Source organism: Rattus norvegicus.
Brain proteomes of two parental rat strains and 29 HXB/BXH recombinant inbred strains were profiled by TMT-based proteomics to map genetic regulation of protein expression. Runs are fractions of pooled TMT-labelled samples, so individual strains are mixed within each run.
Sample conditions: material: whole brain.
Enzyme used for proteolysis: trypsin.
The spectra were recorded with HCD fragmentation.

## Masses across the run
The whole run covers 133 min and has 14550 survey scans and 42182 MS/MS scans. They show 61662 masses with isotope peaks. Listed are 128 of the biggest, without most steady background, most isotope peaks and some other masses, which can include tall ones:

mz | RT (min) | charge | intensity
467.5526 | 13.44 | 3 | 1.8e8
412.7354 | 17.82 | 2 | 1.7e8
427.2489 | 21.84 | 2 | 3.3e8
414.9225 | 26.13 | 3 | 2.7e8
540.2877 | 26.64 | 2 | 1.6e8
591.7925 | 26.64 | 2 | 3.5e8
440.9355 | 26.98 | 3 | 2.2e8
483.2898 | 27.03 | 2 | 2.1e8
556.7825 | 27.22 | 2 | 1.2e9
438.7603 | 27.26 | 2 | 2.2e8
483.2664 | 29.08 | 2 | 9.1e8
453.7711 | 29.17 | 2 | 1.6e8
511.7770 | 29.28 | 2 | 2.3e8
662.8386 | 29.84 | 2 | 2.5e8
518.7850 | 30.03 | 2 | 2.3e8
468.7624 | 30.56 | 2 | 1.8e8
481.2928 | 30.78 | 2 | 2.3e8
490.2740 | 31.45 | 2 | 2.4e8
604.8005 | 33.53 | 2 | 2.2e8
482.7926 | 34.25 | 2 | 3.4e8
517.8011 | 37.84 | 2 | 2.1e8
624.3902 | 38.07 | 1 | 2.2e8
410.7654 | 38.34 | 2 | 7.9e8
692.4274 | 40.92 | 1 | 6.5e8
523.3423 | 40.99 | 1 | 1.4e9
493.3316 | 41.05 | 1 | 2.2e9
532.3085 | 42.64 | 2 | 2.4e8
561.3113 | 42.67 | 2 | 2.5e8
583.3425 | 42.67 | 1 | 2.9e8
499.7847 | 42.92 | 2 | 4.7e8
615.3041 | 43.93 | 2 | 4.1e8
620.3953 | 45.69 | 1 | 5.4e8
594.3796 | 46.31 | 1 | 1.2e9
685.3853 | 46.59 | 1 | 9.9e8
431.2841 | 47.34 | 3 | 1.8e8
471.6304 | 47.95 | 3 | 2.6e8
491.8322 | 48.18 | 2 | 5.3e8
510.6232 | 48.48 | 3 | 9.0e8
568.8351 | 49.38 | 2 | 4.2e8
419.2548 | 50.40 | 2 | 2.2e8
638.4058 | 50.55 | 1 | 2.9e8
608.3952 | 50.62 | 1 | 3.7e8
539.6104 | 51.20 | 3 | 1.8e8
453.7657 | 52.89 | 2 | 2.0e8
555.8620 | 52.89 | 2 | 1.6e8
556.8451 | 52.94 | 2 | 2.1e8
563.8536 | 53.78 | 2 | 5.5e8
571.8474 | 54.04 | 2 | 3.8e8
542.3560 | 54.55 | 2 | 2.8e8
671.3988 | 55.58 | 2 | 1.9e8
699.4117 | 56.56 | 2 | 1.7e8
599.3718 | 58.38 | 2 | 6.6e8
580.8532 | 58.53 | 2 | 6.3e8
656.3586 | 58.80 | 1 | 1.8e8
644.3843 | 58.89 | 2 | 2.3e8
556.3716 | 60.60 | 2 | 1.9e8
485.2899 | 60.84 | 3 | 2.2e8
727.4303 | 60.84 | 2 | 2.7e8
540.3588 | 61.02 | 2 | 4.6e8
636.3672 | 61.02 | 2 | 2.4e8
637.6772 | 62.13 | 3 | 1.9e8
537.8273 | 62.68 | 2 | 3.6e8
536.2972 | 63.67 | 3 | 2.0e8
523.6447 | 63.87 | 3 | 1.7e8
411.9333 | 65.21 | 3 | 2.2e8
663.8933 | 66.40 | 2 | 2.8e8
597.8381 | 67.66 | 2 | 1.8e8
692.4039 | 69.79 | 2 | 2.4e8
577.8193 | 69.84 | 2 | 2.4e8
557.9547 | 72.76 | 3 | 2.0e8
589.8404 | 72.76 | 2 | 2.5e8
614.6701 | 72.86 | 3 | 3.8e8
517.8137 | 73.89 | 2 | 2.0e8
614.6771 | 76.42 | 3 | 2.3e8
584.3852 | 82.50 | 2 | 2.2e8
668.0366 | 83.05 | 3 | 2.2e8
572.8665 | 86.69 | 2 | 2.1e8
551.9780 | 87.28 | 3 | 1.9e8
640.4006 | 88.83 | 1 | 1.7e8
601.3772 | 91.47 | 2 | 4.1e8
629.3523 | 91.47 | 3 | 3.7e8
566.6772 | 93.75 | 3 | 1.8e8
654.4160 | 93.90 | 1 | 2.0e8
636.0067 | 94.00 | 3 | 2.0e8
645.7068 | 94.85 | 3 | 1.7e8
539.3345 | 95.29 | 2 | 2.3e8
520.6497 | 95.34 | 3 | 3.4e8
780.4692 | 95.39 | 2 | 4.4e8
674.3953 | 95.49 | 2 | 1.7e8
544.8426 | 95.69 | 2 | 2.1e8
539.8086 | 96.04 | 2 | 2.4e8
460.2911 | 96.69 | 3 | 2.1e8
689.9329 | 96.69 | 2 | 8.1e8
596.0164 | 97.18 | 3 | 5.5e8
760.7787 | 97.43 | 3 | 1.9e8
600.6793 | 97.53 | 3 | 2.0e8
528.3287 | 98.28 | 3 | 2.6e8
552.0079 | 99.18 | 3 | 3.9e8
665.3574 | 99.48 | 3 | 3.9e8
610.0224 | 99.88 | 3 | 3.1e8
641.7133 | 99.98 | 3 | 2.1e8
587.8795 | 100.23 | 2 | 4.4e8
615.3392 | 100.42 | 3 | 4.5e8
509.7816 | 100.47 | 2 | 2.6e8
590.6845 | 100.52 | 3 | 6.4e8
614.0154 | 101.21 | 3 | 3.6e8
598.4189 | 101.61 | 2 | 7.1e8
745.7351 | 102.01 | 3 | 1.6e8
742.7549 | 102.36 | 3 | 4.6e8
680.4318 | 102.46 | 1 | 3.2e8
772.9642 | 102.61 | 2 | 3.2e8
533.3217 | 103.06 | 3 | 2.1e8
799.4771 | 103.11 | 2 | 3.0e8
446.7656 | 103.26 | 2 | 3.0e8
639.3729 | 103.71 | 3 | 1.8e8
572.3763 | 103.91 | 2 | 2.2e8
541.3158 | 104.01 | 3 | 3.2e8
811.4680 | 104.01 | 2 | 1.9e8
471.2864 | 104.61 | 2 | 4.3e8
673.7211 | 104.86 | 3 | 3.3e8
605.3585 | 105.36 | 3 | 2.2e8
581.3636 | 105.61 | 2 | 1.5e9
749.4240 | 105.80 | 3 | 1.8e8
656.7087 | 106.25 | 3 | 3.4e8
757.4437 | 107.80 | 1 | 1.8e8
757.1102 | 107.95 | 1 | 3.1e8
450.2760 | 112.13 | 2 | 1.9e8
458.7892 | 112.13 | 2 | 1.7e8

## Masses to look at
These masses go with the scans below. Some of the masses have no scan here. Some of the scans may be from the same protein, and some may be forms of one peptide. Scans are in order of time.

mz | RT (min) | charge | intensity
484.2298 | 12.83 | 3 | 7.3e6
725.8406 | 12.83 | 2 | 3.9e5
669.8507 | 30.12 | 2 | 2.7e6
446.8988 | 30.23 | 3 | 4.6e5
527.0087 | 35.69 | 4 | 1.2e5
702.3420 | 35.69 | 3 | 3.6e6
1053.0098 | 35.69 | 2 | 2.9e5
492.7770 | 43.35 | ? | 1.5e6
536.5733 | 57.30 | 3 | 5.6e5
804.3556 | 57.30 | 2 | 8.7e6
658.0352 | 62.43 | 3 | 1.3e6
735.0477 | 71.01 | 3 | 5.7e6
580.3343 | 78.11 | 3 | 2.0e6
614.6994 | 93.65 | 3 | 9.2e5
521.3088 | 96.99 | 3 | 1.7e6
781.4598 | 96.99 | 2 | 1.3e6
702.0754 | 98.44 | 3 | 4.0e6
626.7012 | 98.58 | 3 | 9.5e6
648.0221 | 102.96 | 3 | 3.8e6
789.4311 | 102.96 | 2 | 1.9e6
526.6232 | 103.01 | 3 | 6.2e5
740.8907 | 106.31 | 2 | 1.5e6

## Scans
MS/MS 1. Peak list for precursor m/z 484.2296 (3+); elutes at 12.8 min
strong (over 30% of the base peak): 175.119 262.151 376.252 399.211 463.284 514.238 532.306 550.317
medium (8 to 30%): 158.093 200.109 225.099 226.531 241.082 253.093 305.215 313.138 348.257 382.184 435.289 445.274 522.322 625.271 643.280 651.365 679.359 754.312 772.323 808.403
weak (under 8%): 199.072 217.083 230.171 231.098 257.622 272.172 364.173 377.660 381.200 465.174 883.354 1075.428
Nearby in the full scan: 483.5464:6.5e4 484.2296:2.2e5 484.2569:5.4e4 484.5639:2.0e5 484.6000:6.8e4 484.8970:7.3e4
Sequence: [TMTpro]-ASSEEEDHSR
Posterior probability: 99%
Labelled peaks:
399.21 → y3
376.25 → b1
175.12 → y1
463.28 → b2
550.32 → b3
262.15 → y2
532.31 → b3-H2O
514.24 → y4
445.27 → b2-H2O
643.28 → y5
679.36 → b4
305.22 → whole tag
200.11 → y3++
772.32 → y6
522.32 → a3
253.09 → int(DH)
348.26 → a1
225.10 → int(HS)
651.37 → a4
754.31 → y6-H2O
382.18 → y3-NH3
313.14 → y5-H2O++
435.29 → a2
625.27 → y5-H2O
808.40 → b5
158.09 → y1-NH3
381.20 → y3-H2O
257.62 → y4++
199.07 → int(SE-H2O)
1075.43 → y9
883.35 → y7-H2O
217.08 → int(SE)
377.66 → y6-H2O++

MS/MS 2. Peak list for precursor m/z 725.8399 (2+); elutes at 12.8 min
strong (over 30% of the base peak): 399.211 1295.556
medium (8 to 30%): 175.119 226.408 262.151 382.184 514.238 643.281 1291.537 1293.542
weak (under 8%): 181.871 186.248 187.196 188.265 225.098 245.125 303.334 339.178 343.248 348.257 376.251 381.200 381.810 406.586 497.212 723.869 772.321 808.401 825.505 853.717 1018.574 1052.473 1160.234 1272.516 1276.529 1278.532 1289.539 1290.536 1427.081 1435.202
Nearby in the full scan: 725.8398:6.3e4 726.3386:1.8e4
Same neutral mass as scan 1, in a different charge state and at about the same time. Recurring here: scan 1's b1, b5, y1, y2, y3, y4, y5 and y6.
Sequence: [TMTpro]-ASSEEEDHSR
Posterior probability: 99%
Labelled peaks:
399.21 → y3
175.12 → y1
262.15 → y2
514.24 → y4
382.18 → y3-NH3
643.28 → y5
376.25 → b1
381.20 → y3-H2O
1052.47 → b7
772.32 → y6
225.10 → int(HS)
348.26 → a1
245.13 → y2-NH3
808.40 → b5
497.21 → y4-NH3

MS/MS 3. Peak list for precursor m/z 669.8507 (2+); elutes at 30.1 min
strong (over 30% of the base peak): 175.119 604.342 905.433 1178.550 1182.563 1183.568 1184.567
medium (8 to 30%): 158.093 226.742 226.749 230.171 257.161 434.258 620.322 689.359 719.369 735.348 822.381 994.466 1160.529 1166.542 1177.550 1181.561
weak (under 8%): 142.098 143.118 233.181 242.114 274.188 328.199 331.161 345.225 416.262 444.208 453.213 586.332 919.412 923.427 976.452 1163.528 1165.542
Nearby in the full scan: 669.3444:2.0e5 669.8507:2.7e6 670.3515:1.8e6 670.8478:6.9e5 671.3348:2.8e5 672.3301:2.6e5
Sequence: [TMTpro]-EGEDSTAAVR
Posterior probability: 90%
Labelled peaks:
604.34 → y6
175.12 → y1
905.43 → y9
735.35 → b4
257.16 → y2-NH3
719.37 → y7
158.09 → y1-NH3
434.26 → b1
822.38 → b5
620.32 → b3
994.47 → b7
274.19 → y2
416.26 → y4
923.43 → b6
586.33 → y6-H2O
331.16 → int(STAA)
345.23 → y3
328.20 → y3-NH3
976.45 → b7-H2O

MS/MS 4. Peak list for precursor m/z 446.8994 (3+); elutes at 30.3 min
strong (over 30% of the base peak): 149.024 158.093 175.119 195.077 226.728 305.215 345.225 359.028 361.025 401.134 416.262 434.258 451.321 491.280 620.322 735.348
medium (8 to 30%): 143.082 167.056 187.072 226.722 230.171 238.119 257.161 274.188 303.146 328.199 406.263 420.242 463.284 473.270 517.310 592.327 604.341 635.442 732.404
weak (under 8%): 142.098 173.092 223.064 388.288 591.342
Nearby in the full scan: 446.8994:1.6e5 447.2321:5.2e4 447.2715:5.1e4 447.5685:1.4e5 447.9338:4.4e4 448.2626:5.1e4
Same neutral mass as scan 3, in a different charge state and at about the same time. Shared peaks include scan 3's b1, b3, b4, y1, y2, y3, y4 and y6.
Sequence: [TMTpro]-EGEDSTAAVR
Posterior probability: 99%
Labelled peaks:
175.12 → y1
416.26 → y4
491.28 → b2
434.26 → b1
345.23 → y3
305.22 → whole tag
735.35 → b4
620.32 → b3
158.09 → y1-NH3
517.31 → y5
592.33 → a3
257.16 → y2-NH3
274.19 → y2
473.27 → b2-H2O
604.34 → y6
187.07 → int(GE)
463.28 → a2
406.26 → a1
328.20 → y3-NH3
143.08 → int(AA)
173.09 → int(TA)

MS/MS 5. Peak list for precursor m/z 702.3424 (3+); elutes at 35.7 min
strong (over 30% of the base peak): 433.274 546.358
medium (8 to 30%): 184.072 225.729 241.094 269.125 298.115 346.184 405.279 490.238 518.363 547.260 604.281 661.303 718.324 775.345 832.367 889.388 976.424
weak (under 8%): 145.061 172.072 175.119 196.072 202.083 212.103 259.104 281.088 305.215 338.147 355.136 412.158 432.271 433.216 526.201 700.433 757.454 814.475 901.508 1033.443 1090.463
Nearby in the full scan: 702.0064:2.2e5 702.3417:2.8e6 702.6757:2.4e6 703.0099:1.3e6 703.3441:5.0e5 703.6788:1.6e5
Sequence: [TMTpro]-QIPGGGSGGGGSGGGGGGGGSGGGR
Posterior probability: 99%
Labelled peaks:
546.36 → b2
433.27 → b1
889.39 → y13
775.35 → y11
832.37 → y12
518.36 → a2
718.32 → y10
661.30 → y9
604.28 → y8
547.26 → y7
976.42 → y14
184.07 → int(GGS-H2O)
405.28 → a1
346.18 → y4
269.13 → int(PGGG)
490.24 → y6
202.08 → int(GGS)
145.06 → int(GS)
212.10 → int(PGG)
814.48 → b6
757.45 → b5
259.10 → int(GGGS)
175.12 → y1
172.07 → int(GGG)
700.43 → b4
433.22 → y5
1033.44 → y15
305.22 → whole tag
1090.46 → y16
901.51 → b7

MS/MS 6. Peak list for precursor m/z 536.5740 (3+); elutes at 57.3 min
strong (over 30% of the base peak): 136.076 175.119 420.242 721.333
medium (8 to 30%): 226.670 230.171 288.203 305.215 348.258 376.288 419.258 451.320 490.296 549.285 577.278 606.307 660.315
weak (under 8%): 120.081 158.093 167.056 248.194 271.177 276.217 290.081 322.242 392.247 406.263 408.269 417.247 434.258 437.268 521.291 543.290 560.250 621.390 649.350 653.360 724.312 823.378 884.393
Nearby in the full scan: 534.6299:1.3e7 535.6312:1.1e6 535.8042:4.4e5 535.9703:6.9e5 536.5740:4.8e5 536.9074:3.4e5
Sequence: [TMTpro]-DEGDYM[Oxidation]C[Carbamidomethyl]ELR
Posterior probability: 99%
Labelled peaks:
136.08 → immonium Y
420.24 → b1
721.33 → b4
175.12 → y1
577.28 → y4
288.20 → y2
660.32 → y5-CH4SO
305.22 → whole tag
549.29 → b2
606.31 → b3
158.09 → y1-NH3
417.25 → y3
290.08 → int(C[Carbamidomethyl]E)
823.38 → y6-CH4SO
884.39 → b5
271.18 → y2-NH3
521.29 → a2
392.25 → a1
724.31 → y5
560.25 → y4-NH3

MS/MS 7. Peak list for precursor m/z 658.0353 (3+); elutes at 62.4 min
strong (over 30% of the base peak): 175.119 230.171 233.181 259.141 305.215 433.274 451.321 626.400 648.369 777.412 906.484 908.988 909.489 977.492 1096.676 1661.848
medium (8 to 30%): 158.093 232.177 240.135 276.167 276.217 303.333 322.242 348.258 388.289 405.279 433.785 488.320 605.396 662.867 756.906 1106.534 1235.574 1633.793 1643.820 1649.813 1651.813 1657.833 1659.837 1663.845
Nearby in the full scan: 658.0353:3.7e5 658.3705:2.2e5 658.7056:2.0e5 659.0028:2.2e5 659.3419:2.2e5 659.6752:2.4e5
Sequence: [TMTpro]-K[TMTpro]EEAEETSALTR
Posterior probability: 99%
Labelled peaks:
175.12 → y1
648.37 → y6
977.49 → y9
305.22 → whole tag
777.41 → y7
259.14 → y2-NH3
1235.57 → y11
1106.53 → y10
158.09 → y1-NH3
662.87 → b6++
756.91 → b8++
276.17 → y2
433.79 → b2++

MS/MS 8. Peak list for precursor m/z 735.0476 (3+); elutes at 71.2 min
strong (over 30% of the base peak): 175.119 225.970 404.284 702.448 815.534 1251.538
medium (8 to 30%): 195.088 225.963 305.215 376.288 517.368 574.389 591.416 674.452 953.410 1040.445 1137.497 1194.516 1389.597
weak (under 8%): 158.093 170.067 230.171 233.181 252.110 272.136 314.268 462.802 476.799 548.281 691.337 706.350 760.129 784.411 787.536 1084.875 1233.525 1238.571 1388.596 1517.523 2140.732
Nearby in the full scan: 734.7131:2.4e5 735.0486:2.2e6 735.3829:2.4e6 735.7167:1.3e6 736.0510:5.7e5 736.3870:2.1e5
Sequence: [TMTpro]-VLGQLHGGPSSC[Carbamidomethyl]SATGTNR
Posterior probability: 99%
Labelled peaks:
702.45 → b4
1251.54 → y13
404.28 → b1
815.53 → b5
175.12 → y1
574.39 → b3
517.37 → b2
1194.52 → y12
674.45 → a4
195.09 → int(HG)
1137.50 → y11
376.29 → a1
1040.45 → y10
1389.60 → y14 isotope
953.41 → y9
305.22 → whole tag
787.54 → a5
706.35 → y7
1388.60 → y14
158.09 → y1-NH3
1233.53 → y13-H2O
476.80 → b6++
272.14 → y2-NH3
252.11 → int(HGG)
548.28 → y5

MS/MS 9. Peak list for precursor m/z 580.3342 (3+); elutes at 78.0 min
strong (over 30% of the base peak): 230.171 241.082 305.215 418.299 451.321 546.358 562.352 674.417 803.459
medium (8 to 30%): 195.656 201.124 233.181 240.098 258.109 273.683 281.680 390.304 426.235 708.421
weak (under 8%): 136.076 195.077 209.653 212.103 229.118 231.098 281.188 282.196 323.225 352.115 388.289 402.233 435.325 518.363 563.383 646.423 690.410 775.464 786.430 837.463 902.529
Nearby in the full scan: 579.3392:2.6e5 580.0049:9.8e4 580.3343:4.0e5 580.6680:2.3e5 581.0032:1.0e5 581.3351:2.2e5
Sequence: [TMTpro]-IQQEVEEQK[TMTpro]
Posterior probability: 99%
Labelled peaks:
418.30 → b1
546.36 → b2
451.32 → y1
803.46 → b4
674.42 → b3
305.22 → whole tag
562.35 → y2-NH3
390.30 → a1
240.10 → int(QE-H2O)
258.11 → int(QE)
201.12 → int(EV-CO)
708.42 → y3
281.68 → y2-NH3++
229.12 → int(EV)
690.41 → y3-H2O
837.46 → y4
775.46 → a4
646.42 → a3
518.36 → a2
902.53 → b5
786.43 → b4-NH3

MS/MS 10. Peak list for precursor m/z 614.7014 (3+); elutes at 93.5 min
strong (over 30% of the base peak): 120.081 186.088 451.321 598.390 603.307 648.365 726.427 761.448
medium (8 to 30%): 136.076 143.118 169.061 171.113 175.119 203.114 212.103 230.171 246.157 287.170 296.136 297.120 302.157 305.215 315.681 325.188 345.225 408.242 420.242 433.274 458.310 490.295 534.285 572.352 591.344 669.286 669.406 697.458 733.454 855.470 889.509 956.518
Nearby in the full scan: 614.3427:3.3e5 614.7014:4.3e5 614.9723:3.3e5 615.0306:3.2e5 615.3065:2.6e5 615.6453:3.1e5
Sequence: [TMTpro]-QGTGLQGQAVFK[TMTpro]
Posterior probability: 90%
Labelled peaks:
648.37 → b4
120.08 → immonium F
598.39 → y2
451.32 → y1
761.45 → b5
186.09 → int(QG)
433.27 → b1
305.22 → whole tag
733.45 → a5
697.46 → y3
591.34 → b3
889.51 → b6
143.12 → int(GL-CO)
490.30 → b2
171.11 → int(GL)

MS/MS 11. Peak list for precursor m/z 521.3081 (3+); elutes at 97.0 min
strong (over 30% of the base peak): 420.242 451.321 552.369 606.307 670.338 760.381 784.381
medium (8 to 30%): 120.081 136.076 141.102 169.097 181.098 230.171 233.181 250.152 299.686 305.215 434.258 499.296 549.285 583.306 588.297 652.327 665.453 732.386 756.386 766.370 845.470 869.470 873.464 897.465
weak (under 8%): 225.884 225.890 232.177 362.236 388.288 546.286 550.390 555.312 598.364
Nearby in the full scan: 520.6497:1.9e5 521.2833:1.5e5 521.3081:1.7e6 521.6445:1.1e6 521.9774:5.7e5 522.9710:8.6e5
Sequence: [TMTpro]-DYSNLITK[TMTpro]
Posterior probability: 99%
Labelled peaks:
784.38 → b4
552.37 → y2
420.24 → b1
451.32 → y1
670.34 → b3
136.08 → immonium Y
652.33 → b3-H2O
583.31 → b2
756.39 → a4
305.22 → whole tag
665.45 → y3
766.37 → b4-H2O
897.47 → b5
869.47 → a5
555.31 → a2

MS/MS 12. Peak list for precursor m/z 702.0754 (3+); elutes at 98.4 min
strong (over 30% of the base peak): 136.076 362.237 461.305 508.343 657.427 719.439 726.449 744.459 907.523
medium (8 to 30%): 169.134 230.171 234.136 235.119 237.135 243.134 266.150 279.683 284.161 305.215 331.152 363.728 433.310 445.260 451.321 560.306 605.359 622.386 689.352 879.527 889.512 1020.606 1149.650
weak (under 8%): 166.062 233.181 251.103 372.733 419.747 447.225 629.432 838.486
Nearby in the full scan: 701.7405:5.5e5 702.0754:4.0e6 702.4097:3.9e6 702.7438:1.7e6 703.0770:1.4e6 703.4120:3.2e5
Sequence: [TMTpro]-GVPVSYLEVHPNGK[TMTpro]
Posterior probability: 99%
Labelled peaks:
461.31 → b2
719.44 → y4
136.08 → immonium Y
726.45 → b5-H2O
744.46 → b5
362.24 → b1
508.34 → y2
907.52 → b6
657.43 → b4
433.31 → a2
622.39 → y3
1149.65 → b8
305.22 → whole tag
235.12 → int(HP)
451.32 → y1
266.15 → int(PVS-H2O)
689.35 → int(PVSYLE)
1020.61 → b7
284.16 → int(PVS)
605.36 → y3-NH3
889.51 → b6-H2O
879.53 → a6
243.13 → int(LE)
237.14 → int(VH)
560.31 → int(PVSYL)
629.43 → a4
251.10 → int(SY)
447.23 → int(PVSY)

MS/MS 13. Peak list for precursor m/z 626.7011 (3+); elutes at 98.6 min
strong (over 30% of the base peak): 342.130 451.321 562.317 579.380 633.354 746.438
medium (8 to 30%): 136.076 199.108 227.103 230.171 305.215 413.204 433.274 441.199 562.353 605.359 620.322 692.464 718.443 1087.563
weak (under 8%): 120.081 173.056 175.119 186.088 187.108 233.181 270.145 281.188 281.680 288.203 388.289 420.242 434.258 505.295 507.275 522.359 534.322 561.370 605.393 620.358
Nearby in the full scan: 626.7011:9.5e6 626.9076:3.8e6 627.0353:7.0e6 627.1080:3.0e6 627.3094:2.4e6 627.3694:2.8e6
Sequence: [TMTpro]-QEAIPEDVIQK[TMTpro]
Posterior probability: 99%
Labelled peaks:
633.35 → b3
342.13 → int(PED)
746.44 → b4
451.32 → y1
562.32 → b2
579.38 → y2
227.10 → int(PE)
562.35 → y2-NH3
718.44 → a4
692.46 → y3
433.27 → b1
305.22 → whole tag
199.11 → int(PE-CO)
605.36 → a3
441.20 → int(PEDV)
1087.56 → b7
561.37 → y2-H2O
281.68 → y2-NH3++
534.32 → a2

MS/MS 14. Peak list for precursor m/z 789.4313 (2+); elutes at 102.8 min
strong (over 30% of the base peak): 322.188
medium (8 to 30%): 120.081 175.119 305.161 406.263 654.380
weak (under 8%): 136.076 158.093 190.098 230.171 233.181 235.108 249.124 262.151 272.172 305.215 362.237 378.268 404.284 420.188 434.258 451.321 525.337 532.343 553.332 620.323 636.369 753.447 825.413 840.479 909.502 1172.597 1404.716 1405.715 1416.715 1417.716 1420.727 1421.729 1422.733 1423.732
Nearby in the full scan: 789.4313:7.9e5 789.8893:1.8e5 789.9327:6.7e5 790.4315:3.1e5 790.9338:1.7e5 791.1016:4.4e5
Sequence: [TMTpro]-TFTVSSTLDFR
Posterior probability: 99%
Labelled peaks:
322.19 → y2
175.12 → y1
120.08 → immonium F
305.16 → y2-NH3
654.38 → b3
406.26 → b1
305.22 → whole tag
158.09 → y1-NH3
753.45 → b4
553.33 → b2
636.37 → b3-H2O
378.27 → a1
420.19 → y3-NH3
825.41 → y7
249.12 → int(FT)
909.50 → b6-H2O
525.34 → a2
840.48 → b5
1172.60 → y10

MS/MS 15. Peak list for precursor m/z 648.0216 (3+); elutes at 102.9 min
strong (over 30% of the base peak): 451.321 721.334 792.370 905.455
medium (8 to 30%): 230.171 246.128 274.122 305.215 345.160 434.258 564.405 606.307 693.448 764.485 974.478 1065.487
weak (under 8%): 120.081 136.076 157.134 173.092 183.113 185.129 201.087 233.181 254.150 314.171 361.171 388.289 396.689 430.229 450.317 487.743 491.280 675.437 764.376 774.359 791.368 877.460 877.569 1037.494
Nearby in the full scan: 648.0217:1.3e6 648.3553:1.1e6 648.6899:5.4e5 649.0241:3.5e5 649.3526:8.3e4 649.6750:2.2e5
Sequence: [TMTpro]-EGDDAIC[Carbamidomethyl]LAELK[TMTpro]
Posterior probability: 99%
Labelled peaks:
792.37 → b5
721.33 → b4
451.32 → y1
905.46 → b6
564.41 → y2
246.13 → int(IC[Carbamidomethyl]-CO)
693.45 → y3
764.49 → y4
434.26 → b1
606.31 → b3
274.12 → int(IC[Carbamidomethyl])
1065.49 → b7
305.22 → whole tag
345.16 → int(AIC[Carbamidomethyl])
877.46 → a6
201.09 → int(AE)
764.38 → a5
675.44 → y3-H2O
185.13 → int(AI)
157.13 → int(AI-CO)
1037.49 → a7
877.57 → y5
774.36 → b5-H2O
314.17 → int(LAE)
173.09 → int(AE-CO)
491.28 → b2

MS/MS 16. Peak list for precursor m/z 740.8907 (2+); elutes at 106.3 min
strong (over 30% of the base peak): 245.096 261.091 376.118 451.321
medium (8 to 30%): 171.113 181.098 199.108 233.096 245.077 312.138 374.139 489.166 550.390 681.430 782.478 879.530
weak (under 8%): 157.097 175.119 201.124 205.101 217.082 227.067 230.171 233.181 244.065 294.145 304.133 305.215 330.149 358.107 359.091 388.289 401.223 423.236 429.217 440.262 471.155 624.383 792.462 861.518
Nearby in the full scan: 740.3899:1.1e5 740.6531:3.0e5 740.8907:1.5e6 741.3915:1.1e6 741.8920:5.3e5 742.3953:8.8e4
Sequence: [Acetyl]-AMEDIPTMVK[TMTpro]
Posterior probability: 99%
Labelled peaks:
376.12 → int(MED)
451.32 → y1
261.09 → int(ME)
245.10 → b2
879.53 → y5
550.39 → y2
681.43 → y3
374.14 → b3
181.10 → int(PT-H2O)
245.08 → int(ED)
199.11 → int(PT)
782.48 → y4
233.10 → int(TM)
489.17 → b4
171.11 → int(PT-CO)
312.14 → int(PTM-H2O)
358.11 → int(MED-H2O)
330.15 → int(PTM)
227.07 → int(ED-H2O)
305.22 → whole tag
471.16 → b4-H2O
217.08 → int(ED-CO)
205.10 → int(TM-CO)
861.52 → y5-H2O
429.22 → int(PTMV)

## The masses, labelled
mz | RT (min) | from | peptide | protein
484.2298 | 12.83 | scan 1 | [TMTpro]-ASSEEEDHSR | Ank3
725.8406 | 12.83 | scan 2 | [TMTpro]-ASSEEEDHSR | Ank3
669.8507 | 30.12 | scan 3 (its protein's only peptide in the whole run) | [TMTpro]-EGEDSTAAVR | Slc13a3 (rests on one peptide)
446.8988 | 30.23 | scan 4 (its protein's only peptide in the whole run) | [TMTpro]-EGEDSTAAVR | Slc13a3 (rests on one peptide)
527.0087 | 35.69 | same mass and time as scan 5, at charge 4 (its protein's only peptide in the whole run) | [TMTpro]-QIPGGGSGGGGSGGGGGGGGSGGGR | Srp68 (rests on one peptide)
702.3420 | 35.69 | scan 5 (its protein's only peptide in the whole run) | [TMTpro]-QIPGGGSGGGGSGGGGGGGGSGGGR | Srp68 (rests on one peptide)
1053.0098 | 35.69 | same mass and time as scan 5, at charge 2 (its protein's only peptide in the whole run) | [TMTpro]-QIPGGGSGGGGSGGGGGGGGSGGGR | Srp68 (rests on one peptide)
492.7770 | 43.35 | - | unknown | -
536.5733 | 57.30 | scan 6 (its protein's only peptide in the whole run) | [TMTpro]-DEGDYM[Oxidation]C[Carbamidomethyl]ELR | Thy1 (rests on one peptide)
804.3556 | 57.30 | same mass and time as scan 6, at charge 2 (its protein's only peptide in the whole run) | [TMTpro]-DEGDYM[Oxidation]C[Carbamidomethyl]ELR | Thy1 (rests on one peptide)
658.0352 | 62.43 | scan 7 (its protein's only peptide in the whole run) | [TMTpro]-K[TMTpro]EEAEETSALTR | Fbxo4 (rests on one peptide)
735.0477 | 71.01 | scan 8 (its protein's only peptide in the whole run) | [TMTpro]-VLGQLHGGPSSC[Carbamidomethyl]SATGTNR | Protease 1 (P15636) of Achromobacter lyticus, a contaminant (rests on one peptide)
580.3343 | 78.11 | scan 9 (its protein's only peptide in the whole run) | [TMTpro]-IQQEVEEQK[TMTpro] | Iqcb1 (rests on one peptide)
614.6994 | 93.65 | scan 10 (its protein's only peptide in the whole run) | [TMTpro]-QGTGLQGQAVFK[TMTpro] | Leo1 (rests on one peptide)
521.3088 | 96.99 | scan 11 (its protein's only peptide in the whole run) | [TMTpro]-DYSNLITK[TMTpro] | Pld2 (rests on one peptide)
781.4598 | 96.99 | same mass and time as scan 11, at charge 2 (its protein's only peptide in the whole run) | [TMTpro]-DYSNLITK[TMTpro] | Pld2 (rests on one peptide)
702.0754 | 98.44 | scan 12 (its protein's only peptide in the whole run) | [TMTpro]-GVPVSYLEVHPNGK[TMTpro] | Ahi1 (rests on one peptide)
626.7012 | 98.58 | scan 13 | [TMTpro]-QEAIPEDVIQK[TMTpro] | Ide
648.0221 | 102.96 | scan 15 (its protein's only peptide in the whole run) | [TMTpro]-EGDDAIC[Carbamidomethyl]LAELK[TMTpro] | Kcnma1 (rests on one peptide)
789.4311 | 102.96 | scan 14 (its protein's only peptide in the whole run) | [TMTpro]-TFTVSSTLDFR | Cadm2 (rests on one peptide)
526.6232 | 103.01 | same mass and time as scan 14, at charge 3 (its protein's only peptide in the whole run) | [TMTpro]-TFTVSSTLDFR | Cadm2 (rests on one peptide)
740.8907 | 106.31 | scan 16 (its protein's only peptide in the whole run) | [Acetyl]-AMEDIPTMVK[TMTpro] | Slc14a1 (rests on one peptide)